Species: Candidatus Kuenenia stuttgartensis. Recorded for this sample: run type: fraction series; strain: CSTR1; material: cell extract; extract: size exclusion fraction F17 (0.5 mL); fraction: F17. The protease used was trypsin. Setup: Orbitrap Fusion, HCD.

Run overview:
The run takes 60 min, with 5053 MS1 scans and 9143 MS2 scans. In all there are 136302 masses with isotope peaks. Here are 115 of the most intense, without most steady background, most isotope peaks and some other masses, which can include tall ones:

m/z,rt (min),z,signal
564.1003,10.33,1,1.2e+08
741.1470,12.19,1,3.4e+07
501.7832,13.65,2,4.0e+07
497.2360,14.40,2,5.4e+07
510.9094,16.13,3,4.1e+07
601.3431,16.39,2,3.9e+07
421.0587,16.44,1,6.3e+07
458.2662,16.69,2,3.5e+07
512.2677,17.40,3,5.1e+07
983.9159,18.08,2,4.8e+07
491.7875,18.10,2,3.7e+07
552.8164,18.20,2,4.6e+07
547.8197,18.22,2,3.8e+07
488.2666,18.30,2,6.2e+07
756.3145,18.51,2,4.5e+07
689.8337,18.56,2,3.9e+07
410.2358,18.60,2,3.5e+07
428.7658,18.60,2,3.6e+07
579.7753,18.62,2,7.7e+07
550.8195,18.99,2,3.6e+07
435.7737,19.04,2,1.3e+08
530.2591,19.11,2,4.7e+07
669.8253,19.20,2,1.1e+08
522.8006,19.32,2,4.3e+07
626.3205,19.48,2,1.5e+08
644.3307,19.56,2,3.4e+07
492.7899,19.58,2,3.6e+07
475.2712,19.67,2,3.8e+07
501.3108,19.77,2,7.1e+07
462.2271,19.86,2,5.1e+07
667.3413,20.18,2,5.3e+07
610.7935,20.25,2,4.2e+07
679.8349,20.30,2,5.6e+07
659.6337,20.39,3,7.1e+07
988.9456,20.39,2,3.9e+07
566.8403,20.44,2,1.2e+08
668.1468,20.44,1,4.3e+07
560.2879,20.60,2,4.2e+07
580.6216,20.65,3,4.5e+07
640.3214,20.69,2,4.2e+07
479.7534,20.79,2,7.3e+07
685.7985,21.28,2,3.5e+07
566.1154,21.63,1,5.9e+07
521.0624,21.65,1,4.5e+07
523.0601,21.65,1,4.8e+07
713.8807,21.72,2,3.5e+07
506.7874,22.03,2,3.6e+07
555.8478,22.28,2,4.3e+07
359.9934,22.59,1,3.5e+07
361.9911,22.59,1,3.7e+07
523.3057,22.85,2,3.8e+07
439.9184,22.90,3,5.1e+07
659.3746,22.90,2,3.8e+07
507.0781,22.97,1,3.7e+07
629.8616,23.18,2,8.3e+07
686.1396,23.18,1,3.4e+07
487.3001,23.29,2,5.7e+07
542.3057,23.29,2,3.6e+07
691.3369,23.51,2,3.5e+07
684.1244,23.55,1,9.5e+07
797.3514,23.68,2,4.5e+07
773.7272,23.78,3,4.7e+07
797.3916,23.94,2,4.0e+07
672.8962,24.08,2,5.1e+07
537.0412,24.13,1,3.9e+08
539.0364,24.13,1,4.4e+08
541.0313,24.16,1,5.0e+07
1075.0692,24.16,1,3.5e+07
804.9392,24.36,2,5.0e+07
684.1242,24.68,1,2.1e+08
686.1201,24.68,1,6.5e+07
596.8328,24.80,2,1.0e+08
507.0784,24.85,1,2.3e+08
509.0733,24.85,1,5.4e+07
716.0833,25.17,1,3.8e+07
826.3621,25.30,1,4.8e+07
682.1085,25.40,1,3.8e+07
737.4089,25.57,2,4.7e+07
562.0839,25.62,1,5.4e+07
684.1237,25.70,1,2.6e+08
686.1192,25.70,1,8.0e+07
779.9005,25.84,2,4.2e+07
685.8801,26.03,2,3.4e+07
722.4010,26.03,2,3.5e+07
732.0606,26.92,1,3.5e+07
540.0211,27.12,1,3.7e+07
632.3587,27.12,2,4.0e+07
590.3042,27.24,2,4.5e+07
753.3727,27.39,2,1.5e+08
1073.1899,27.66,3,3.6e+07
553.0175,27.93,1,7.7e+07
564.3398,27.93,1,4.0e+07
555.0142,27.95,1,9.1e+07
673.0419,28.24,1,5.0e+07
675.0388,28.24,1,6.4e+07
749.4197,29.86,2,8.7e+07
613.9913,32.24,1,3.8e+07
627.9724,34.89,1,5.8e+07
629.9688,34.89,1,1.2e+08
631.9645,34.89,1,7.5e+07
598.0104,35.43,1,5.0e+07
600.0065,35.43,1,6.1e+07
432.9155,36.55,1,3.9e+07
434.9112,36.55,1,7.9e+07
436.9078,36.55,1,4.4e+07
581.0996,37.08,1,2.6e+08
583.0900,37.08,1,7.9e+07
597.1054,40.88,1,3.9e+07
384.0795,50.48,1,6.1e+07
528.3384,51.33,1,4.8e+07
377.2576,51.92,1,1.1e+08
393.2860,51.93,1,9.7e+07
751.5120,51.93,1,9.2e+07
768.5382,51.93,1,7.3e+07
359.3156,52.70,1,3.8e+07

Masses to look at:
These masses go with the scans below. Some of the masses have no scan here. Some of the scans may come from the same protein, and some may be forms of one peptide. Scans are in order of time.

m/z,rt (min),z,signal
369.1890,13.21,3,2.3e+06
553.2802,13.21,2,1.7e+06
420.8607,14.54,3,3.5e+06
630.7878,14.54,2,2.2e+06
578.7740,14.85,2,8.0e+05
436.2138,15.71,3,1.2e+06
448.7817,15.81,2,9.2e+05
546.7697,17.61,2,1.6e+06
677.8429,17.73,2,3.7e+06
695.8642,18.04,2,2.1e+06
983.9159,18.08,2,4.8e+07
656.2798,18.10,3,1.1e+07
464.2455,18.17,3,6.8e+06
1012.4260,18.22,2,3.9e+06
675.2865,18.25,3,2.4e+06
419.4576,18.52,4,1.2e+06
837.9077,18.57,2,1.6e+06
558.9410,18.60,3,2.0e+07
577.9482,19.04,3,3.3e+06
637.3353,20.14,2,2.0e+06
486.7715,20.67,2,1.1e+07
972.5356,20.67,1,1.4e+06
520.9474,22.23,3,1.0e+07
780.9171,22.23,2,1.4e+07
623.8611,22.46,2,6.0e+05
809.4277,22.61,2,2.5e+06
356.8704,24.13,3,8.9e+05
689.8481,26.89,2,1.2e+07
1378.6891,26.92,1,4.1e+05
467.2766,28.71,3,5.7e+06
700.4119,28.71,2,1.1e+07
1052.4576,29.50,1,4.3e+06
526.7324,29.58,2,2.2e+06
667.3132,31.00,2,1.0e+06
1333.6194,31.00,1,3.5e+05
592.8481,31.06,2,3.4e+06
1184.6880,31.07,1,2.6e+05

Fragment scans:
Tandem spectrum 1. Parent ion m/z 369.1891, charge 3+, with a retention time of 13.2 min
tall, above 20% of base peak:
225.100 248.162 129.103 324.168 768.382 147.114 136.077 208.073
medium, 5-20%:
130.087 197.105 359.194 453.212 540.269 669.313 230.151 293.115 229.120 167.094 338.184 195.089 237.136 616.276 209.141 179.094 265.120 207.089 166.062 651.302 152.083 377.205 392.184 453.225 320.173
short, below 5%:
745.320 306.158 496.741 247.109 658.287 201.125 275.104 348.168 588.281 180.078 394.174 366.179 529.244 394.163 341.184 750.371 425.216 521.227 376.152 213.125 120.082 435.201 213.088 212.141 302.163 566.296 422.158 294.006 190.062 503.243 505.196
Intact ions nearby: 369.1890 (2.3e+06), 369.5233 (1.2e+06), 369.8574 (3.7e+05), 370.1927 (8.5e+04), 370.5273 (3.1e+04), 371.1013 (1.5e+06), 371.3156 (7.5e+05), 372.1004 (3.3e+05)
Top candidate: ISHVEYETK
Confidence: 0.99
Protein: Elongation factor Tu (tufA, Q1Q123, Kuenenia stuttgartiensis)
Fragment annotation: 147.114 (y1), 248.162 (y2), 377.205 (y3), 540.269 (y4), 669.313 (y5), 768.382 (y6), 453.225 (y7++), 496.741 (y8++), 201.125 (b2), 338.184 (b3), 566.296 (b5), 129.103 (y1-H2O), 130.087 (y1-NH3), 230.151 (y2-H2O), 359.194 (y3-H2O), 651.302 (y5-H2O), 750.371 (y6-H2O), 320.173 (b3-H2O), 306.158 (int. SHV-H2O), 324.168 (int. SHV), 348.168 (int. HVE-H2O), 366.179 (int. HVE), 376.152 (int. YET-H2O), 392.184 (int. VEY), 394.163 (int. YET), 422.158 (int. EYE), 453.212 (int. SHVE), 521.227 (int. VEYE), 529.244 (int. HVEY), 136.077 (imm. Y)

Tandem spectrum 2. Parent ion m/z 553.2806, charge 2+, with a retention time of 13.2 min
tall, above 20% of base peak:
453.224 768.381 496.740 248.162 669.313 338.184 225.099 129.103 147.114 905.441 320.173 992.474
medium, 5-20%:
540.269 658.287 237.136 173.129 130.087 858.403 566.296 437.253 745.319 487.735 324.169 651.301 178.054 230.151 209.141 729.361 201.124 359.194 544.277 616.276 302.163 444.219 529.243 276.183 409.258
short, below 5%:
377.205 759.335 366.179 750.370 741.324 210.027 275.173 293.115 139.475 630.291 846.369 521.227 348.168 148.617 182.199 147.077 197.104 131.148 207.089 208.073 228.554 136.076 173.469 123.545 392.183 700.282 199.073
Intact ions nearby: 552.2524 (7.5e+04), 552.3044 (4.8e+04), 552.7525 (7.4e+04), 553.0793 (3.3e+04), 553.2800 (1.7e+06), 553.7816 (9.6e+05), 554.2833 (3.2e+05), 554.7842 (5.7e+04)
Same neutral mass as scan 1, at another charge and at about the same time. Recurring here: that scan's y1, y2, y3, y4, y5, y6, y7++ and y8++.
Top candidate: ISHVEYETK
Confidence: 0.99
Protein: Elongation factor Tu (tufA, Q1Q123, Kuenenia stuttgartiensis)
Fragment annotation: 147.114 (y1), 248.162 (y2), 377.205 (y3), 540.269 (y4), 669.313 (y5), 768.381 (y6), 905.441 (y7), 453.224 (y7++), 992.474 (y8), 496.740 (y8++), 201.124 (b2), 338.184 (b3), 437.253 (b4), 566.296 (b5), 729.361 (b6), 858.403 (b7), 129.103 (y1-H2O), 130.087 (y1-NH3), 230.151 (y2-H2O), 359.194 (y3-H2O), 651.301 (y5-H2O), 750.370 (y6-H2O), 444.219 (y7-H2O++), 487.735 (y8-H2O++), 320.173 (b3-H2O), 173.129 (a2), 409.258 (a4), 544.277 (parent-H2O++), 197.104 (int. SH-CO), 207.089 (int. SH-H2O), 209.141 (int. HV-CO), 225.099 (int. SH), 237.136 (int. HV), 293.115 (int. EY), 324.169 (int. SHV), 348.168 (int. HVE-H2O), 366.179 (int. HVE), 392.183 (int. VEY), 521.227 (int. VEYE), 529.243 (int. HVEY), 136.076 (imm. Y)

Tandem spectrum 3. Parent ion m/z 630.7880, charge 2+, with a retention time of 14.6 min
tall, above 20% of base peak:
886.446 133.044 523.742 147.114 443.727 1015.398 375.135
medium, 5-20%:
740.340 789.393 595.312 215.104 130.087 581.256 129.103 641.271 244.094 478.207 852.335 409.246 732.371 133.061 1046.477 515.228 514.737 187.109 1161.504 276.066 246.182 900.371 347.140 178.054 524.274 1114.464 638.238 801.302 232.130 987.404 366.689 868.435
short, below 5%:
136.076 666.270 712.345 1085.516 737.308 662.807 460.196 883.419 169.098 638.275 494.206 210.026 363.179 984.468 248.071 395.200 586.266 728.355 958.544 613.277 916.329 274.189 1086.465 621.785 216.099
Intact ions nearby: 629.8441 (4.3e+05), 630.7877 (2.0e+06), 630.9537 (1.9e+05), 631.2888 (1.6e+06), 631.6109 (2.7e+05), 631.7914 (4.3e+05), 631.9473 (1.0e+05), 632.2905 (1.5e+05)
Top candidate: VDC[Carbamidomethyl]PGHADYVK
Confidence: 0.99
Protein: Elongation factor Tu (tufA, Q1Q123, Kuenenia stuttgartiensis)
Fragment annotation: 147.114 (y1), 246.182 (y2), 409.246 (y3), 524.274 (y4), 595.312 (y5), 732.371 (y6), 366.689 (y6++), 789.393 (y7), 395.200 (y7++), 886.446 (y8), 443.727 (y8++), 1046.477 (y9), 523.742 (y9++), 1161.504 (y10), 581.256 (y10++), 215.104 (b2), 375.135 (b3), 666.270 (b6), 737.308 (b7), 852.335 (b8), 1015.398 (b9), 1114.464 (b10), 129.103 (y1-H2O), 130.087 (y1-NH3), 868.435 (y8-H2O), 514.737 (y9-H2O++), 515.228 (y9-NH3++), 187.109 (a2), 347.140 (a3), 638.275 (a6), 987.404 (a9), 1086.465 (a10), 621.785 (parent-H2O++), 248.071 (int. DC[Carbamidomethyl]-CO), 276.066 (int. DC[Carbamidomethyl]), 363.179 (int. PGHA), 478.207 (int. PGHAD), 641.271 (int. PGHADY), 133.044 (imm. C(cam)), 136.076 (imm. Y)

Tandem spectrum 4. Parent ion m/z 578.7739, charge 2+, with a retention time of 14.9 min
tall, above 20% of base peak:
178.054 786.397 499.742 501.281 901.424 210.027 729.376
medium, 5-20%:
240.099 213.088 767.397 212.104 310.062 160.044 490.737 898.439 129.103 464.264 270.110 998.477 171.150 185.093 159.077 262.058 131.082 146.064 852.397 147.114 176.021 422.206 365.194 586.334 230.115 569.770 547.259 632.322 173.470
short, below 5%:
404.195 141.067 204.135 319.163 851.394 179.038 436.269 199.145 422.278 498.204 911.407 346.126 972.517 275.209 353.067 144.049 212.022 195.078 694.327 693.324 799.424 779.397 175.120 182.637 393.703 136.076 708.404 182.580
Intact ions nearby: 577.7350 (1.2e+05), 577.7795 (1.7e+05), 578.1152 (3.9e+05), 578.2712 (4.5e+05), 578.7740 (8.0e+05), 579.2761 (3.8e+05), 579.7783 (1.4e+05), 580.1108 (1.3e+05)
Top candidate: SAPDGPMPQTR
Confidence: 0.99
Protein: Elongation factor Tu (tufA, Q1Q123, Kuenenia stuttgartiensis)
Fragment annotation: 175.120 (y1), 501.281 (y4), 632.322 (y5), 729.376 (y6), 365.194 (y6++), 786.397 (y7), 393.703 (y7++), 901.424 (y8), 998.477 (y9), 499.742 (y9++), 159.077 (b2), 490.737 (y9-H2O++), 141.067 (b2-H2O), 131.082 (a2), 569.770 (parent-H2O++), 270.110 (int. PDG), 498.204 (int. PDGPM)

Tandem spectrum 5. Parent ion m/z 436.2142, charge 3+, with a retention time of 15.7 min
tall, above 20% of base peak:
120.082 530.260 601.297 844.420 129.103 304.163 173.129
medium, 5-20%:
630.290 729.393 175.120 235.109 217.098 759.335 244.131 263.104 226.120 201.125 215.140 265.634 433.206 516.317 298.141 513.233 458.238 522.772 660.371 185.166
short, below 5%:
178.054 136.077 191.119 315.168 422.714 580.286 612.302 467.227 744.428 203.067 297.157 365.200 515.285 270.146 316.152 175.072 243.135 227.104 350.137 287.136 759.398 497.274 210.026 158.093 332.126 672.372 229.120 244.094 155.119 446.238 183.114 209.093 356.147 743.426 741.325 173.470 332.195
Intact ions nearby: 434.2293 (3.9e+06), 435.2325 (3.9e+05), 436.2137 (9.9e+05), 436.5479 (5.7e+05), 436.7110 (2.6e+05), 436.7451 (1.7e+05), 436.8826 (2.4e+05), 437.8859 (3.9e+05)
Top candidate: FDSIDKAPEER
Confidence: 0.99
Protein: Elongation factor Tu (tufA, Q1Q123, Kuenenia stuttgartiensis)
Fragment annotation: 175.120 (y1), 304.163 (y2), 433.206 (y3), 530.260 (y4), 265.634 (y4++), 601.297 (y5), 729.393 (y6), 365.200 (y6++), 844.420 (y7), 422.714 (y7++), 522.772 (y9++), 580.286 (y10++), 263.104 (b2), 350.137 (b3), 158.093 (y1-NH3), 287.136 (y2-NH3), 513.233 (y4-NH3), 332.126 (b3-H2O), 235.109 (a2), 173.129 (int. SI-CO), 175.072 (int. DS-CO), 183.114 (int. SI-H2O), 201.125 (int. SI), 203.067 (int. DS), 209.093 (int. PE-H2O), 227.104 (int. PE), 229.120 (int. ID), 244.131 (int. DK), 298.141 (int. APE), 315.168 (int. DKA), 316.152 (int. DSI), 356.147 (int. PEE), 120.082 (imm. F)

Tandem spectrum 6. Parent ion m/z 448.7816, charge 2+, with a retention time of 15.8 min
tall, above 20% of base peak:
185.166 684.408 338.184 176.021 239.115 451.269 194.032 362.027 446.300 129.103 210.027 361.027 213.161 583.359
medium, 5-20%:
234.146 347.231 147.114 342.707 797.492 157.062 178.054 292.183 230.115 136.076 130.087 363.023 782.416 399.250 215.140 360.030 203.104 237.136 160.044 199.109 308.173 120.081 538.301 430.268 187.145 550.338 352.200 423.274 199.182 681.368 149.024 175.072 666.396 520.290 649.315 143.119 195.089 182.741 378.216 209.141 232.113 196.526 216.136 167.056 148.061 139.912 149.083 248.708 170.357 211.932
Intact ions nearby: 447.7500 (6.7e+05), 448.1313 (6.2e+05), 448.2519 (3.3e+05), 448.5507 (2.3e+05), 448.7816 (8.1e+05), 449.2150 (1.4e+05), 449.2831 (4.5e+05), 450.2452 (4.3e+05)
Top candidate: VITHVLSK
Confidence: 0.99
Protein: Elongation factor Tu (tufA, Q1Q123, Kuenenia stuttgartiensis)
Fragment annotation: 147.114 (y1), 234.146 (y2), 347.231 (y3), 446.300 (y4), 583.359 (y5), 292.183 (y5++), 684.408 (y6), 342.707 (y6++), 797.492 (y7), 399.250 (y7++), 213.161 (b2), 451.269 (b4), 550.338 (b5), 129.103 (y1-H2O), 130.087 (y1-NH3), 216.136 (y2-H2O), 215.140 (y4-NH3++), 666.396 (y6-H2O), 185.166 (a2), 423.274 (a4), 209.141 (int. HV-CO), 237.136 (int. HV), 239.115 (int. TH), 338.184 (int. THV), 352.200 (int. ITH)

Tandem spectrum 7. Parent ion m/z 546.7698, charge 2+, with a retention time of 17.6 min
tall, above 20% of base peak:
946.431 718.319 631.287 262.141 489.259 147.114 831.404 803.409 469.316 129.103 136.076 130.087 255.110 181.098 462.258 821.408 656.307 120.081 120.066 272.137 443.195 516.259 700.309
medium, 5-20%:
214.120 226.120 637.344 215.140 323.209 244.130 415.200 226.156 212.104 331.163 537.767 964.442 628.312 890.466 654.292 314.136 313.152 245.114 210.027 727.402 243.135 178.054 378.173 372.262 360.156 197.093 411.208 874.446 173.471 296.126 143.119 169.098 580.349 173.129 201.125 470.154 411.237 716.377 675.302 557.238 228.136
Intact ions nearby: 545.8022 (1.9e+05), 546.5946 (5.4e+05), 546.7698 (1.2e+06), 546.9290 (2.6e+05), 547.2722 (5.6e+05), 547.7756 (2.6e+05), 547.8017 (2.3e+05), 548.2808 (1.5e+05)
Top candidate: DRPFDSIDK
Confidence: 0.99
Protein: Elongation factor Tu (tufA, Q1Q123, Kuenenia stuttgartiensis)
Fragment annotation: 147.114 (y1), 262.141 (y2), 462.258 (y4), 821.408 (y7), 411.208 (y7++), 489.259 (y8++), 272.137 (b2), 516.259 (b4), 631.287 (b5), 718.319 (b6), 831.404 (b7), 946.431 (b8), 129.103 (y1-H2O), 130.087 (y1-NH3), 244.130 (y2-H2O), 245.114 (y2-NH3), 255.110 (b2-NH3), 700.309 (b6-H2O), 803.409 (a7), 537.767 (parent-H2O++), 173.129 (int. SI-CO), 201.125 (int. SI), 360.156 (int. PFD), 675.302 (int. PFDSID), 120.081 (imm. F)

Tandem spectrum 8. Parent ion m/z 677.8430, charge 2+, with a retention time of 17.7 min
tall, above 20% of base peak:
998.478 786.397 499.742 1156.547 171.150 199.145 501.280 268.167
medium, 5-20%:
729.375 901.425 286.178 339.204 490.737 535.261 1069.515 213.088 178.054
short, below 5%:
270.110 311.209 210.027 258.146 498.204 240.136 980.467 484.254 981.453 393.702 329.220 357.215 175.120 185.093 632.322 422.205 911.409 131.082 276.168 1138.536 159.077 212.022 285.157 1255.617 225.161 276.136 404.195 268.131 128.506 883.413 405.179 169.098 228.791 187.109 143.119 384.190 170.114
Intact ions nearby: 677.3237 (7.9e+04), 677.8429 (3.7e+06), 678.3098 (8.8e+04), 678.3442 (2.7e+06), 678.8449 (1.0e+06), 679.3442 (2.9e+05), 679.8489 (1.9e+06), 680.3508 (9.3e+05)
Against scan 4, the neutral mass is about 198.14 Da heavier. Recurring here: scan 4's y4, y5, y6, y7, y7++, y8, y9 and y9++. Moved by the same mass: that scan's b2 to 357.215 (b4 here).
Top candidate: VVSAPDGPMPQTR
Confidence: 0.99
Protein: Elongation factor Tu (tufA, Q1Q123, Kuenenia stuttgartiensis)
Fragment annotation: 175.120 (y1), 276.168 (y2), 501.280 (y4), 632.322 (y5), 729.375 (y6), 786.397 (y7), 393.702 (y7++), 901.425 (y8), 998.478 (y9), 499.742 (y9++), 1069.515 (y10), 535.261 (y10++), 1156.547 (y11), 1255.617 (y12), 199.145 (b2), 286.178 (b3), 357.215 (b4), 484.254 (y4-NH3), 883.413 (y8-H2O), 980.467 (y9-H2O), 981.453 (y9-NH3), 490.737 (y9-H2O++), 1138.536 (y11-H2O), 268.167 (b3-H2O), 339.204 (b4-H2O), 171.150 (a2), 329.220 (a4), 131.082 (int. SA-CO), 159.077 (int. SA), 169.098 (int. AP), 185.093 (int. PD-CO), 187.109 (int. VS), 213.088 (int. PD), 240.136 (int. VSA-H2O), 258.146 (int. VSA), 270.110 (int. PDG), 498.204 (int. PDGPM)

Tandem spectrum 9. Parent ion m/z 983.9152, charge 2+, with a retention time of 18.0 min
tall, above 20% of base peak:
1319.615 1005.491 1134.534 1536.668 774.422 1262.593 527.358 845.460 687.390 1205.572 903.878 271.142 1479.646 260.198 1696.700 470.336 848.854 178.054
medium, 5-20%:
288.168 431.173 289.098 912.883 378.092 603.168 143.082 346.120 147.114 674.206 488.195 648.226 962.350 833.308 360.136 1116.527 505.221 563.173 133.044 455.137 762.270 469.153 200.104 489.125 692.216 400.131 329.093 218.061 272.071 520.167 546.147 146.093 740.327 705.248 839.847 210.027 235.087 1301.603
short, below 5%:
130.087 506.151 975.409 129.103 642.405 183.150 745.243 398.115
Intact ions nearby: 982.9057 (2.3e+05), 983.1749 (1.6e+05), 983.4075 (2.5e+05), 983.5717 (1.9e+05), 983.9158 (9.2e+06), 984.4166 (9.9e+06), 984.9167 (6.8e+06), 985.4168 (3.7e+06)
Top candidate: AAQC[Carbamidomethyl]GC[Carbamidomethyl]GGAEC[Carbamidomethyl]ASC[Carbamidomethyl]GPILK
Confidence: 0.99
Protein: Elongation factor Tu (tufA, Q1Q123, Kuenenia stuttgartiensis)
Fragment annotation: 147.114 (y1), 260.198 (y2), 470.336 (y4), 527.358 (y5), 687.390 (y6), 774.422 (y7), 845.460 (y8), 1005.491 (y9), 1134.534 (y10), 1205.572 (y11), 1262.593 (y12), 1319.615 (y13), 1479.646 (y14), 740.327 (y14++), 1536.668 (y15), 1696.700 (y16), 848.854 (y16++), 912.883 (y17++), 143.082 (b2), 271.142 (b3), 431.173 (b4), 488.195 (b5), 648.226 (b6), 705.248 (b7), 762.270 (b8), 833.308 (b9), 962.350 (b10), 129.103 (y1-H2O), 130.087 (y1-NH3), 1116.527 (y10-H2O), 1301.603 (y13-H2O), 839.847 (y16-H2O++), 903.878 (y17-H2O++), 745.243 (b8-NH3), 975.409 (parent-NH3++), 200.104 (int. AQ), 218.061 (int. C[Carbamidomethyl]G), 289.098 (int. QC[Carbamidomethyl]), 346.120 (int. QC[Carbamidomethyl]G), 360.136 (int. AQC[Carbamidomethyl]), 378.092 (int. C[Carbamidomethyl]GC[Carbamidomethyl]), 506.151 (int. QC[Carbamidomethyl]GC[Carbamidomethyl]), 133.044 (imm. C(cam))

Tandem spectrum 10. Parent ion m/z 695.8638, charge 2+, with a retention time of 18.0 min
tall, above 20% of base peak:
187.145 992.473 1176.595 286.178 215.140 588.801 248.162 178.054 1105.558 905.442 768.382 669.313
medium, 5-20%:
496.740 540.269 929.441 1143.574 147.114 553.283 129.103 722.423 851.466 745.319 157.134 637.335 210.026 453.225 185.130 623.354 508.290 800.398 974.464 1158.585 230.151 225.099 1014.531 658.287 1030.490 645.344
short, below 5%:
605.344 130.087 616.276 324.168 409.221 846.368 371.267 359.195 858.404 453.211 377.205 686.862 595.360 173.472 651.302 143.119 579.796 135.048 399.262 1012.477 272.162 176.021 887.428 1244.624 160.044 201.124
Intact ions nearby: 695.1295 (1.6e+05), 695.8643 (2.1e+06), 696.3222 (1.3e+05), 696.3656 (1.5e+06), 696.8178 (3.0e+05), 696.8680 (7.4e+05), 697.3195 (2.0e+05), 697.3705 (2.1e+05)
Against scan 2, this peptide measures about 285.17 Da heavier. The peaks in common include scan 2's y3, y4, y5, y6, y7, y7++, y8 and y8++. Moved by the same mass: that scan's b3 to 623.354 (b6 here), b4 to 722.423 (b7 here), b5 to 851.466 (b8 here), b6 to 1014.531 (b9 here), b7 to 1143.574 (b10 here).
Top candidate: TIAISHVEYETK
Confidence: 0.99
Protein: Elongation factor Tu (tufA, Q1Q123, Kuenenia stuttgartiensis)
Fragment annotation: 147.114 (y1), 248.162 (y2), 377.205 (y3), 540.269 (y4), 669.313 (y5), 768.382 (y6), 905.442 (y7), 453.225 (y7++), 992.473 (y8), 496.740 (y8++), 1105.558 (y9), 553.283 (y9++), 1176.595 (y10), 588.801 (y10++), 645.344 (y11++), 215.140 (b2), 286.178 (b3), 399.262 (b4), 623.354 (b6), 722.423 (b7), 851.466 (b8), 1014.531 (b9), 1143.574 (b10), 1244.624 (b11), 129.103 (y1-H2O), 130.087 (y1-NH3), 230.151 (y2-H2O), 359.195 (y3-H2O), 651.302 (y5-H2O), 887.428 (y7-H2O), 974.464 (y8-H2O), 1158.585 (y10-H2O), 579.796 (y10-H2O++), 605.344 (b6-H2O), 187.145 (a2), 371.267 (a4), 595.360 (a6), 686.862 (parent-H2O++), 157.134 (int. IA-CO), 185.130 (int. IA), 201.124 (int. IS), 225.099 (int. SH), 272.162 (int. AIS), 324.168 (int. SHV), 409.221 (int. AISH), 453.211 (int. SHVE)

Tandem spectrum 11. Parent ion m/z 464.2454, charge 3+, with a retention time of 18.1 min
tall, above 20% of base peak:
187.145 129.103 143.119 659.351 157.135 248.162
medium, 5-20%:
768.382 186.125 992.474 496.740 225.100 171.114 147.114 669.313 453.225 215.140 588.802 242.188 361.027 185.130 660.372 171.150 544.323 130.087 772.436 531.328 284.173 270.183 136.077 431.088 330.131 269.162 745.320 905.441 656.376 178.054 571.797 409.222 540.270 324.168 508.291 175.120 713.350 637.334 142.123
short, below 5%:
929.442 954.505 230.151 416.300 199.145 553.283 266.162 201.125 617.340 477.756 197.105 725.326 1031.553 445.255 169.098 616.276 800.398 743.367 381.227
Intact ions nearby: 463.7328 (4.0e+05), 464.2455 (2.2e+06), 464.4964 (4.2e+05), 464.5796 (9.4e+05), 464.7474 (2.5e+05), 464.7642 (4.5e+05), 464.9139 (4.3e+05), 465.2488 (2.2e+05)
Same neutral mass as scan 10, in a different charge state and at about the same time. Recurring here: that scan's y5, y6, y7, y7++, y8, y8++, y9++ and y10++.
Top candidate: TIAISHVEYETK
Confidence: 0.99
Protein: Elongation factor Tu (tufA, Q1Q123, Kuenenia stuttgartiensis)
Fragment annotation: 147.114 (y1), 248.162 (y2), 540.270 (y4), 669.313 (y5), 768.382 (y6), 905.441 (y7), 453.225 (y7++), 992.474 (y8), 496.740 (y8++), 553.283 (y9++), 588.802 (y10++), 215.140 (b2), 129.103 (y1-H2O), 130.087 (y1-NH3), 230.151 (y2-H2O), 187.145 (a2), 157.135 (int. IA-CO), 185.130 (int. IA), 197.105 (int. SH-CO), 201.125 (int. IS), 225.100 (int. SH), 324.168 (int. SHV), 409.222 (int. AISH), 136.077 (imm. Y)

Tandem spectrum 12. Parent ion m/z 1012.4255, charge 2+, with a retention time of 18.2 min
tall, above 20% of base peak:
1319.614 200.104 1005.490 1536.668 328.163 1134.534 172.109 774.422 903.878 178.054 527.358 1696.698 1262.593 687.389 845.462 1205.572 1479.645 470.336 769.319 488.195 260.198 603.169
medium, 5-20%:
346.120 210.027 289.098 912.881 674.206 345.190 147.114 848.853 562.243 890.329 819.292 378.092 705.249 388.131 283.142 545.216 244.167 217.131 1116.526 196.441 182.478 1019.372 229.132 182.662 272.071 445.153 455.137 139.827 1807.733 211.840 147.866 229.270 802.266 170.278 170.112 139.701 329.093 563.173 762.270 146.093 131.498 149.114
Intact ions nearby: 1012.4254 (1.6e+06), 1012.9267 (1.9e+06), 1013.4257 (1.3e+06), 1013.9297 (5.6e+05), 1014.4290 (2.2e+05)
Relative to scan 9, the neutral mass is about 57.02 Da heavier. Shared peaks include that scan's y11, y12, y13, y14, y15, y16, y16++ and y17++. Moved by the same mass: that scan's b2 to 200.104, b3 to 328.163, b4 to 488.195, b5 to 545.216, b6 to 705.249.
Top candidate: [Carbamidomethyl]-AAQC[Carbamidomethyl]GC[Carbamidomethyl]GGAEC[Carbamidomethyl]ASC[Carbamidomethyl]GPILK
Confidence: 0.70
Protein: Elongation factor Tu (tufA, Q1Q123, Kuenenia stuttgartiensis), if the peptide is right
Fragment annotation: 147.114 (y1), 260.198 (y2), 470.336 (y4), 527.358 (y5), 687.389 (y6), 774.422 (y7), 845.462 (y8), 1005.490 (y9), 1134.534 (y10), 1205.572 (y11), 1262.593 (y12), 1319.614 (y13), 1479.645 (y14), 1536.668 (y15), 1696.698 (y16), 848.853 (y16++), 912.881 (y17++), 200.104 (b2), 328.163 (b3), 488.195 (b4), 545.216 (b5), 705.249 (b6), 762.270 (b7), 819.292 (b8), 890.329 (b9), 1019.372 (b10), 1116.526 (y10-H2O), 1807.733 (y17-NH3), 903.878 (y17-H2O++), 802.266 (b8-NH3), 172.109 (a2), 289.098 (int. QC[Carbamidomethyl]), 346.120 (int. QC[Carbamidomethyl]G), 378.092 (int. C[Carbamidomethyl]GC[Carbamidomethyl])

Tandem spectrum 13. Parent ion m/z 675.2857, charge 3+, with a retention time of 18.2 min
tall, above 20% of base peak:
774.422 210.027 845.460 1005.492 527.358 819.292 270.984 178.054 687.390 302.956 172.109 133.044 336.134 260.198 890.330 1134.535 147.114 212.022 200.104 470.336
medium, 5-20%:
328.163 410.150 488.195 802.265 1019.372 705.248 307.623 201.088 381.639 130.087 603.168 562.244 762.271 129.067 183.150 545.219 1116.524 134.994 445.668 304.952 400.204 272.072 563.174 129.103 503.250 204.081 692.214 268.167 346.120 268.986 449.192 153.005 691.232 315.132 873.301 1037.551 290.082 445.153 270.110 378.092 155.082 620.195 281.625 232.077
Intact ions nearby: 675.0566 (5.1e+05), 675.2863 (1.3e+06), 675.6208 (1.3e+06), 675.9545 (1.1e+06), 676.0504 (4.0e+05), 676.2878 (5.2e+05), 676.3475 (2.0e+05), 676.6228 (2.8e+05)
Against scan 9, this peptide measures about 57.02 Da heavier. Shared peaks include that scan's y2, y4, y5, y6, y7, y8, y9 and y10. Shifted by that mass: scan 9's b2 to 200.104, b3 to 328.163, b4 to 488.195, b5 to 545.219, b6 to 705.248.
Top candidate: [Carbamidomethyl]-AAQC[Carbamidomethyl]GC[Carbamidomethyl]GGAEC[Carbamidomethyl]ASC[Carbamidomethyl]GPILK
Confidence: 0.85
Protein: Elongation factor Tu (tufA, Q1Q123, Kuenenia stuttgartiensis)
Fragment annotation: 147.114 (y1), 260.198 (y2), 470.336 (y4), 527.358 (y5), 687.390 (y6), 774.422 (y7), 845.460 (y8), 1005.492 (y9), 503.250 (y9++), 1134.535 (y10), 129.067 (b1), 200.104 (b2), 328.163 (b3), 488.195 (b4), 545.219 (b5), 705.248 (b6), 762.271 (b7), 819.292 (b8), 890.330 (b9), 1019.372 (b10), 129.103 (y1-H2O), 130.087 (y1-NH3), 1116.524 (y10-H2O), 802.265 (b8-NH3), 873.301 (b9-NH3), 172.109 (a2), 155.082 (int. GP), 201.088 (int. AE), 204.081 (int. C[Carbamidomethyl]A-CO), 232.077 (int. C[Carbamidomethyl]A), 268.167 (int. GPI), 272.072 (int. EC[Carbamidomethyl]-H2O), 290.082 (int. EC[Carbamidomethyl]), 315.132 (int. GGAE), 346.120 (int. QC[Carbamidomethyl]G), 378.092 (int. C[Carbamidomethyl]GC[Carbamidomethyl]), 133.044 (imm. C(cam))

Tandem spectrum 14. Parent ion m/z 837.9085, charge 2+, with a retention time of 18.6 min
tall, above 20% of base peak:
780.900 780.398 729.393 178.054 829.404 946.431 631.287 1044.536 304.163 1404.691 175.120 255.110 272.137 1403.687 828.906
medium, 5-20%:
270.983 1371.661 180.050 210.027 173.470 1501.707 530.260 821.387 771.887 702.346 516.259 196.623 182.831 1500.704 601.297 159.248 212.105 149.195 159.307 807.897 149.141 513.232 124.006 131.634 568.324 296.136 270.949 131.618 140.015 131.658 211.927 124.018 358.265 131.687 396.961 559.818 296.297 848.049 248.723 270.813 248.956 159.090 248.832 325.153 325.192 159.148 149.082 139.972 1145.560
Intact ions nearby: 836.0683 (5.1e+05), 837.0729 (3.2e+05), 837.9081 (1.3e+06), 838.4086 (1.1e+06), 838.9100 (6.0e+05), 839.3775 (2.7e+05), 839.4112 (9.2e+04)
Against scan 5, this peptide measures about 368.18 Da heavier. The peaks in common include scan 5's y1, y2, y4, y5 and y6. Shifted by that mass: scan 5's b2 to 631.287 (b5 here).
Top candidate: DRPFDSIDKAPEER
Confidence: 0.99
Protein: Elongation factor Tu (tufA, Q1Q123, Kuenenia stuttgartiensis)
Fragment annotation: 175.120 (y1), 304.163 (y2), 530.260 (y4), 601.297 (y5), 729.393 (y6), 1044.536 (y9), 1403.687 (y12), 702.346 (y12++), 780.398 (y13++), 272.137 (b2), 516.259 (b4), 631.287 (b5), 946.431 (b8), 1145.560 (b10), 1371.661 (b12), 1500.704 (b13), 513.232 (y4-NH3), 771.887 (y13-NH3++), 255.110 (b2-NH3), 828.906 (parent-H2O++), 829.404 (parent-NH3++), 780.900 (y13++ 13C), 1404.691 (y12 13C), 1501.707 (b13 13C)

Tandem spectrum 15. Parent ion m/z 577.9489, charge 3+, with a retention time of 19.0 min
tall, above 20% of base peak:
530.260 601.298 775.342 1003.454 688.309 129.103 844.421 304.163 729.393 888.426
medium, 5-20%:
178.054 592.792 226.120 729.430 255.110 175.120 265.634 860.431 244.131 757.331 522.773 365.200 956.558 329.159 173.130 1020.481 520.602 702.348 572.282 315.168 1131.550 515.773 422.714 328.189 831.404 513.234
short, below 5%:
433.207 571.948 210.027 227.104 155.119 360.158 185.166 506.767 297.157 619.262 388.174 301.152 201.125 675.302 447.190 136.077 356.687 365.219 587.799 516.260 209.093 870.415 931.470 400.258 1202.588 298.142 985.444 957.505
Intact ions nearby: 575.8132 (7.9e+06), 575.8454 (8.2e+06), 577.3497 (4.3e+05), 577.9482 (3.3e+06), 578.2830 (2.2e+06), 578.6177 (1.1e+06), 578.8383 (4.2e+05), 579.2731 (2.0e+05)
Relative to scan 14, the neutral mass is about 57.02 Da heavier. The peaks in common include scan 14's y1, y2, y4, y5, y6 and y12++. Shifted by that mass: that scan's b2 to 329.159, b5 to 688.309, b8 to 1003.454, b10 to 1202.588.
Top candidate: [Carbamidomethyl]-DRPFDSIDKAPEER
Confidence: 0.70
Protein: Elongation factor Tu (tufA, Q1Q123, Kuenenia stuttgartiensis), if the peptide is right
Fragment annotation: 175.120 (y1), 304.163 (y2), 433.207 (y3), 530.260 (y4), 265.634 (y4++), 601.298 (y5), 301.152 (y5++), 729.393 (y6), 365.200 (y6++), 844.421 (y7), 422.714 (y7++), 957.505 (y8), 522.773 (y9++), 702.348 (y12++), 520.602 (y13+++), 329.159 (b2), 688.309 (b5), 775.342 (b6), 388.174 (b6++), 888.426 (b7), 1003.454 (b8), 1131.550 (b9), 1202.588 (b10), 513.234 (y4-NH3), 356.687 (y6-NH3++), 757.331 (b6-H2O), 870.415 (b7-H2O), 985.444 (b8-H2O), 592.792 (b10-H2O++), 860.431 (a7), 571.948 (parent-H2O+++), 572.282 (parent-NH3+++), 173.130 (int. SI-CO), 201.125 (int. SI), 209.093 (int. PE-H2O), 227.104 (int. PE), 244.131 (int. DK), 298.142 (int. APE), 315.168 (int. DKA), 360.158 (int. PFD), 447.190 (int. PFDS), 516.260 (int. RPFD), 675.302 (int. PFDSID)

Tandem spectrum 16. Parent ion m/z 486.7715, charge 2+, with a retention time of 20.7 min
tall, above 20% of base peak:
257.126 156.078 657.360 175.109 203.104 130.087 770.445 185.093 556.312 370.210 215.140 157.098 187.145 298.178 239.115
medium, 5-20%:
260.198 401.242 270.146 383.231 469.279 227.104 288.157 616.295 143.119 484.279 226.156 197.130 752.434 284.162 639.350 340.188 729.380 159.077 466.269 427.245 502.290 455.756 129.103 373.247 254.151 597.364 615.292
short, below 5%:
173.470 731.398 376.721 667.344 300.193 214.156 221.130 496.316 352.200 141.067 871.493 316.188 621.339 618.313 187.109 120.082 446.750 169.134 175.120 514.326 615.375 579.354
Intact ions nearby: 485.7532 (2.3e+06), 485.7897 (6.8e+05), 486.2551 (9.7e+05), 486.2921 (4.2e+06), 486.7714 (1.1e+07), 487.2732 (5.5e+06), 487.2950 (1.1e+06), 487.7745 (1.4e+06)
Top candidate: TTLTSVITH
Confidence: 0.99
Protein: Elongation factor Tu (tufA, Q1Q123, Kuenenia stuttgartiensis)
Fragment annotation: 156.078 (y1), 257.126 (y2), 370.210 (y3), 469.279 (y4), 556.312 (y5), 657.360 (y6), 770.445 (y7), 871.493 (y8), 203.104 (b2), 316.188 (b3), 239.115 (y2-H2O), 352.200 (y3-H2O), 639.350 (y6-H2O), 752.434 (y7-H2O), 376.721 (y7-H2O++), 427.245 (y8-H2O++), 185.093 (b2-H2O), 298.178 (b3-H2O), 175.109 (a2), 187.109 (int. SV), 187.145 (int. TL-CO), 197.130 (int. TL-H2O), 215.140 (int. TL), 270.146 (int. TSV-H2O), 288.157 (int. TSV), 300.193 (int. SVI), 401.242 (int. LTSV)

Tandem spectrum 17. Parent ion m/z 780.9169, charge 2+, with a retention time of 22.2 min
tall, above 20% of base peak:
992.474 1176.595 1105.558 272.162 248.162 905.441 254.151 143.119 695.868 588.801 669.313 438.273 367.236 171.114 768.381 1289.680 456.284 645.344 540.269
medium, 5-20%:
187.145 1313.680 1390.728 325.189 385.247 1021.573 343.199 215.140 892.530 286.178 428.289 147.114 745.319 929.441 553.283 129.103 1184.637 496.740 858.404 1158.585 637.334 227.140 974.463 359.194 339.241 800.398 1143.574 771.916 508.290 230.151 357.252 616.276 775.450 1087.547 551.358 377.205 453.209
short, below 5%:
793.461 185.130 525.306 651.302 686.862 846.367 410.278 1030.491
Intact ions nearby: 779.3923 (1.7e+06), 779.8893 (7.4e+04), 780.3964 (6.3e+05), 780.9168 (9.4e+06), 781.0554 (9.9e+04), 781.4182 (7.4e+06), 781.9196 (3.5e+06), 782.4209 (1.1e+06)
Compared with scan 11, the neutral mass is about 170.10 Da heavier. The peaks in common include that scan's y4, y5, y6, y7, y8, y8++, y9++ and y10++. Moved by the same mass: scan 11's b2 to 385.247 (b4 here).
Top candidate: GITIAISHVEYETK
Confidence: 0.99
Protein: Elongation factor Tu (tufA, Q1Q123, Kuenenia stuttgartiensis)
Fragment annotation: 147.114 (y1), 248.162 (y2), 377.205 (y3), 540.269 (y4), 669.313 (y5), 768.381 (y6), 905.441 (y7), 992.474 (y8), 496.740 (y8++), 1105.558 (y9), 553.283 (y9++), 1176.595 (y10), 588.801 (y10++), 1289.680 (y11), 645.344 (y11++), 1390.728 (y12), 695.868 (y12++), 171.114 (b2), 272.162 (b3), 385.247 (b4), 456.284 (b5), 793.461 (b8), 892.530 (b9), 1021.573 (b10), 1184.637 (b11), 1313.680 (b12), 129.103 (y1-H2O), 230.151 (y2-H2O), 359.194 (y3-H2O), 651.302 (y5-H2O), 974.463 (y8-H2O), 1087.547 (y9-H2O), 1158.585 (y10-H2O), 686.862 (y12-H2O++), 254.151 (b3-H2O), 367.236 (b4-H2O), 438.273 (b5-H2O), 551.358 (b6-H2O), 775.450 (b8-H2O), 143.119 (a2), 357.252 (a4), 428.289 (a5), 771.916 (parent-H2O++), 185.130 (int. IA), 187.145 (int. IT-CO), 215.140 (int. IT), 286.178 (int. TIA), 453.209 (int. SHVE)

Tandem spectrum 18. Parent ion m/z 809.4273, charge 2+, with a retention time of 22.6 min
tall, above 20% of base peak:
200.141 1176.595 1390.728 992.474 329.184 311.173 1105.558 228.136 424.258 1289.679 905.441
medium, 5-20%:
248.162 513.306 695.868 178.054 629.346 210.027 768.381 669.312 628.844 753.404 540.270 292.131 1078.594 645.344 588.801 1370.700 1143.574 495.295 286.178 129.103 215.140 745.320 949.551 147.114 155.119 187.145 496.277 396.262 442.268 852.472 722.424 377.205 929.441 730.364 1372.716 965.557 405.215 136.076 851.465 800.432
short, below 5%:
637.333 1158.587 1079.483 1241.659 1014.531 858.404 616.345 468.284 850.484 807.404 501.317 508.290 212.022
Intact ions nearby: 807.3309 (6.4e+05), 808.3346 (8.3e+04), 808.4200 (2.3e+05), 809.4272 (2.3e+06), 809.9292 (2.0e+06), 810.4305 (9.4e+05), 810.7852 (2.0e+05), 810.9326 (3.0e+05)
Top candidate: unidentified

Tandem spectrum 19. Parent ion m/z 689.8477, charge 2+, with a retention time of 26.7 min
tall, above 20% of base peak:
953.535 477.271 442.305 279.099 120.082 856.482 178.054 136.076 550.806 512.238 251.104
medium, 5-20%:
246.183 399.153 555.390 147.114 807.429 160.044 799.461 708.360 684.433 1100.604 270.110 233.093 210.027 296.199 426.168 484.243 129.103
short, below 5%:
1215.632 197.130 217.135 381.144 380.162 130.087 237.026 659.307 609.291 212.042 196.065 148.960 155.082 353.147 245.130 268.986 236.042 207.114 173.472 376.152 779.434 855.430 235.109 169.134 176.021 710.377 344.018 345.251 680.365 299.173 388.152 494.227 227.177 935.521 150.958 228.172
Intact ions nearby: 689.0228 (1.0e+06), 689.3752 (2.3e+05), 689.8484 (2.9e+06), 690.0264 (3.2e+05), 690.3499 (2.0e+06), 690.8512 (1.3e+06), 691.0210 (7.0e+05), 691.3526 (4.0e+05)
Top candidate: YDFPGDEIPVVK
Confidence: 0.99
Protein: Elongation factor Tu (tufA, Q1Q123, Kuenenia stuttgartiensis)
Fragment annotation: 147.114 (y1), 246.183 (y2), 345.251 (y3), 442.305 (y4), 555.390 (y5), 684.433 (y6), 799.461 (y7), 856.482 (y8), 953.535 (y9), 477.271 (y9++), 1100.604 (y10), 550.806 (y10++), 1215.632 (y11), 279.099 (b2), 426.168 (b3), 129.103 (y1-H2O), 130.087 (y1-NH3), 228.172 (y2-H2O), 935.521 (y9-H2O), 251.104 (a2), 155.082 (int. PG), 169.134 (int. PV-CO), 197.130 (int. PV), 217.135 (int. FP-CO), 245.130 (int. FP), 270.110 (int. PGD), 296.199 (int. PVV), 399.153 (int. PGDE), 512.238 (int. PGDEI), 609.291 (int. PGDEIP), 120.082 (imm. F), 136.076 (imm. Y)

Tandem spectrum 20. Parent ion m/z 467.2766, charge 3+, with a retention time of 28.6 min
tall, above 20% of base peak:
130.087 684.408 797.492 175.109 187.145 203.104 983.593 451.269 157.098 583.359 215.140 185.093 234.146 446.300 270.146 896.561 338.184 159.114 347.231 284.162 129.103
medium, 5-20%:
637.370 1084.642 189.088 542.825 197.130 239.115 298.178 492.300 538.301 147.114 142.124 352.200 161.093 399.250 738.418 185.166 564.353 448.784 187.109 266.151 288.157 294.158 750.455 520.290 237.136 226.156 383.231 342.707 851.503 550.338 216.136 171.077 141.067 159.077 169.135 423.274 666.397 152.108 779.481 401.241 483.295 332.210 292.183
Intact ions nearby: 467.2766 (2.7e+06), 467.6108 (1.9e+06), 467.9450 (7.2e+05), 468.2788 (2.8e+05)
Against scan 16, this peptide measures about 427.28 Da heavier. Shared peaks include scan 16's b2. Moved by the same mass: scan 16's y1 to 583.359 (y5 here), y2 to 684.408 (y6 here), y3 to 797.492 (y7 here), y4 to 896.561 (y8 here), y5 to 983.593 (y9 here).
Top candidate: TTLTSVITHVLSK
Confidence: 0.99
Protein: Elongation factor Tu (tufA, Q1Q123, Kuenenia stuttgartiensis)
Fragment annotation: 147.114 (y1), 234.146 (y2), 347.231 (y3), 446.300 (y4), 583.359 (y5), 292.183 (y5++), 684.408 (y6), 342.707 (y6++), 797.492 (y7), 399.250 (y7++), 896.561 (y8), 448.784 (y8++), 983.593 (y9), 492.300 (y9++), 1084.642 (y10), 542.825 (y10++), 203.104 (b2), 129.103 (y1-H2O), 130.087 (y1-NH3), 216.136 (y2-H2O), 215.140 (y4-NH3++), 666.397 (y6-H2O), 779.481 (y7-H2O), 483.295 (y9-H2O++), 185.093 (b2-H2O), 298.178 (b3-H2O), 175.109 (a2), 159.114 (int. SV-CO), 161.093 (int. TS-CO), 171.077 (int. TS-H2O), 187.109 (int. SV), 189.088 (int. TS), 237.136 (int. HV), 239.115 (int. TH), 270.146 (int. TSV-H2O), 288.157 (int. TSV), 338.184 (int. THV), 352.200 (int. ITH), 401.241 (int. LTSV), 451.269 (int. VITH)

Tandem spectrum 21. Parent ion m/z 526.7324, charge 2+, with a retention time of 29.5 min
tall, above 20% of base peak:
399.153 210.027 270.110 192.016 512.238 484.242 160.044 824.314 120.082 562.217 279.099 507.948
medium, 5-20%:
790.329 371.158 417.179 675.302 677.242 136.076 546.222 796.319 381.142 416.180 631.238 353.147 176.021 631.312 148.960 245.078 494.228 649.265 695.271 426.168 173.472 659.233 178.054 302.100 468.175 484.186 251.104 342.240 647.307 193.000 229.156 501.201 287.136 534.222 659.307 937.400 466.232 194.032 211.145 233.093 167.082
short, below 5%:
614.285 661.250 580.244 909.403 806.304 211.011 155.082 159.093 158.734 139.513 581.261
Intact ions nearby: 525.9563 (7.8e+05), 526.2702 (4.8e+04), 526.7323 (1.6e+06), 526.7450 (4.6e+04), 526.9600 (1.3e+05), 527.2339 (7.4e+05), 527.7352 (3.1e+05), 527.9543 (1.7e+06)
Compared with scan 19, this peptide measures about 326.23 Da lighter. Recurring here: that scan's b2 and b3. Moved by the same mass: that scan's y5 to 229.156 (y2 here).
Top candidate: YDFPGDEIP
Confidence: 0.99
Protein: Elongation factor Tu (tufA, Q1Q123, Kuenenia stuttgartiensis)
Fragment annotation: 229.156 (y2), 279.099 (b2), 426.168 (b3), 580.244 (b5), 695.271 (b6), 824.314 (b7), 937.400 (b8), 211.145 (y2-H2O), 512.238 (y5-H2O), 806.304 (b7-H2O), 251.104 (a2), 796.319 (a7), 909.403 (a8), 120.082 (imm. F), 136.076 (imm. Y)

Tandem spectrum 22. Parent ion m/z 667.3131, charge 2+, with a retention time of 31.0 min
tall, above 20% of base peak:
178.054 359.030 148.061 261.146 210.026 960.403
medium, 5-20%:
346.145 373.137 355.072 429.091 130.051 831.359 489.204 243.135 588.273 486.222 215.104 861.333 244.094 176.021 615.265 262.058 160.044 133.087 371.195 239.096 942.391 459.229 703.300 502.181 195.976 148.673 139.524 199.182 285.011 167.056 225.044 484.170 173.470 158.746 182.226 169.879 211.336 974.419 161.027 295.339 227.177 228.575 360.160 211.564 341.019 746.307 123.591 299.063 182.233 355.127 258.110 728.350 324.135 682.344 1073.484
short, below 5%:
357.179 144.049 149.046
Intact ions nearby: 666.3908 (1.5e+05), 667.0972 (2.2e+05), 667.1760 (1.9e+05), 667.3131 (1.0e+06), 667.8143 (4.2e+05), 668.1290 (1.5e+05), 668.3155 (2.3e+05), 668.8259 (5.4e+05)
Top candidate: VDMLEDQELLE
Confidence: 0.99
Protein: Elongation factor Tu (tufA, Q1Q123, Kuenenia stuttgartiensis)
Fragment annotation: 148.061 (y1), 261.146 (y2), 215.104 (b2), 346.145 (b3), 459.229 (b4), 588.273 (b5), 703.300 (b6), 831.359 (b7), 960.403 (b8), 1073.484 (b9), 130.051 (y1-H2O), 243.135 (y2-H2O), 728.350 (y6-H2O), 942.391 (b8-H2O), 355.127 (int. EDQ-H2O), 360.160 (int. DML), 371.195 (int. QEL), 373.137 (int. EDQ), 486.222 (int. LEDQ), 489.204 (int. DMLE), 502.181 (int. EDQE)

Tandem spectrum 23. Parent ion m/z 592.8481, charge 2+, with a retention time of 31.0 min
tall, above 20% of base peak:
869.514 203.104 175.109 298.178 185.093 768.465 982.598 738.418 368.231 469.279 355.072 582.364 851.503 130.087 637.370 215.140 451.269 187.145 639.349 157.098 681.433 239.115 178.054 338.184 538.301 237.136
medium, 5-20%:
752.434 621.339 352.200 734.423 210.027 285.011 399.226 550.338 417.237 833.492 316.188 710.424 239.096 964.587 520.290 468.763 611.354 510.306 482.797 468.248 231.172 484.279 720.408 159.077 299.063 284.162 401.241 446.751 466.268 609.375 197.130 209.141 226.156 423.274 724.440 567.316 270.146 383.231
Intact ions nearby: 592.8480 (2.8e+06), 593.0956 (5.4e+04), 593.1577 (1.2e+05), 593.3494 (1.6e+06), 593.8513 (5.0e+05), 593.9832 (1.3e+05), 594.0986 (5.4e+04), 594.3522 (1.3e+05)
Compared with scan 16, the neutral mass is about 212.15 Da heavier. The peaks in common include scan 16's b2 and b3. Shifted by that mass: that scan's y1 to 368.231 (y3 here), y2 to 469.279 (y4 here), y3 to 582.364 (y5 here), y4 to 681.433 (y6 here), y5 to 768.465 (y7 here).
Top candidate: TTLTSVITHVL
Confidence: 0.99
Protein: Elongation factor Tu (tufA, Q1Q123, Kuenenia stuttgartiensis)
Fragment annotation: 231.172 (y2), 368.231 (y3), 469.279 (y4), 582.364 (y5), 681.433 (y6), 768.465 (y7), 869.514 (y8), 982.598 (y9), 203.104 (b2), 316.188 (b3), 417.237 (b4), 451.269 (y4-H2O), 851.503 (y8-H2O), 964.587 (y9-H2O), 482.797 (y9-H2O++), 185.093 (b2-H2O), 298.178 (b3-H2O), 399.226 (b4-H2O), 468.763 (b9-H2O++), 175.109 (a2), 187.145 (int. TL-CO), 197.130 (int. TL-H2O), 209.141 (int. HV-CO), 215.140 (int. TL), 237.136 (int. HV), 239.115 (int. TH), 338.184 (int. THV), 352.200 (int. ITH), 401.241 (int. LTSV)

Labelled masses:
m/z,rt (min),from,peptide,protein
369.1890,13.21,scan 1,ISHVEYETK,tufA
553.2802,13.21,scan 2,ISHVEYETK,tufA
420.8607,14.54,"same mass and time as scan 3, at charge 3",VDC[Carbamidomethyl]PGHADYVK,tufA
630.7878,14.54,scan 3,VDC[Carbamidomethyl]PGHADYVK,tufA
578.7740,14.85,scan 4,SAPDGPMPQTR,tufA
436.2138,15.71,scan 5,FDSIDKAPEER,tufA
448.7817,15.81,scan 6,VITHVLSK,tufA
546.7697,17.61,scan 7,DRPFDSIDK,tufA
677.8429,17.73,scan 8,VVSAPDGPMPQTR,tufA
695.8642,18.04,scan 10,TIAISHVEYETK,tufA
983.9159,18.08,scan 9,AAQC[Carbamidomethyl]GC[Carbamidomethyl]GGAEC[Carbamidomethyl]ASC[Carbamidomethyl]GPILK,tufA
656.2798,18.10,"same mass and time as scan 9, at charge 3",AAQC[Carbamidomethyl]GC[Carbamidomethyl]GGAEC[Carbamidomethyl]ASC[Carbamidomethyl]GPILK,tufA
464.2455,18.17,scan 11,TIAISHVEYETK,tufA
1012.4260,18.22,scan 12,[Carbamidomethyl]-AAQC[Carbamidomethyl]GC[Carbamidomethyl]GGAEC[Carbamidomethyl]ASC[Carbamidomethyl]GPILK (uncertain),"tufA, if the peptide is right"
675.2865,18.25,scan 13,[Carbamidomethyl]-AAQC[Carbamidomethyl]GC[Carbamidomethyl]GGAEC[Carbamidomethyl]ASC[Carbamidomethyl]GPILK,tufA
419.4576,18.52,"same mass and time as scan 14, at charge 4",DRPFDSIDKAPEER,tufA
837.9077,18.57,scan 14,DRPFDSIDKAPEER,tufA
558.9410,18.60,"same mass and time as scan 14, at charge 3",DRPFDSIDKAPEER,tufA
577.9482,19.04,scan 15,[Carbamidomethyl]-DRPFDSIDKAPEER (uncertain),"tufA, if the peptide is right"
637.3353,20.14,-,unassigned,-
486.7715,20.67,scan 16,TTLTSVITH,tufA
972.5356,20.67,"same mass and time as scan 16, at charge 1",TTLTSVITH,tufA
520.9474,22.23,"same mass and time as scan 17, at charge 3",GITIAISHVEYETK,tufA
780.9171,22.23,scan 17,GITIAISHVEYETK,tufA
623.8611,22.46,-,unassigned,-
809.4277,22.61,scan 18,unassigned,-
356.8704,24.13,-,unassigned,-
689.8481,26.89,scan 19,YDFPGDEIPVVK,tufA
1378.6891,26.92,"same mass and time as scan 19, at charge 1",YDFPGDEIPVVK,tufA
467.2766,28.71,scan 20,TTLTSVITHVLSK,tufA
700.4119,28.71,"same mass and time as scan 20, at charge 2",TTLTSVITHVLSK,tufA
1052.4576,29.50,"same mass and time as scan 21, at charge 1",YDFPGDEIP,tufA
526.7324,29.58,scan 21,YDFPGDEIP,tufA
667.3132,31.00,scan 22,VDMLEDQELLE,tufA
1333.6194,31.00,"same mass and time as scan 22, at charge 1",VDMLEDQELLE,tufA
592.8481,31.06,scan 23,TTLTSVITHVL,tufA
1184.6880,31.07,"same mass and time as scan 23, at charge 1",TTLTSVITHVL,tufA

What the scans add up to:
- Scans 1, 2, 3, 4, 5, 6, 7, 8, 9, 10, 11, 13, 14, 16, 17, 19, 20, 21, 22 and 23: 17 peptides of Elongation factor Tu (tufA, Q1Q123, Kuenenia stuttgartiensis). These scans cover residues 26-38, 44-57, 60-73, 80-90, 105-117, 138-148, 161-172 and 178-196 of its 400 residues. Scans 12 and 15 may belong here too.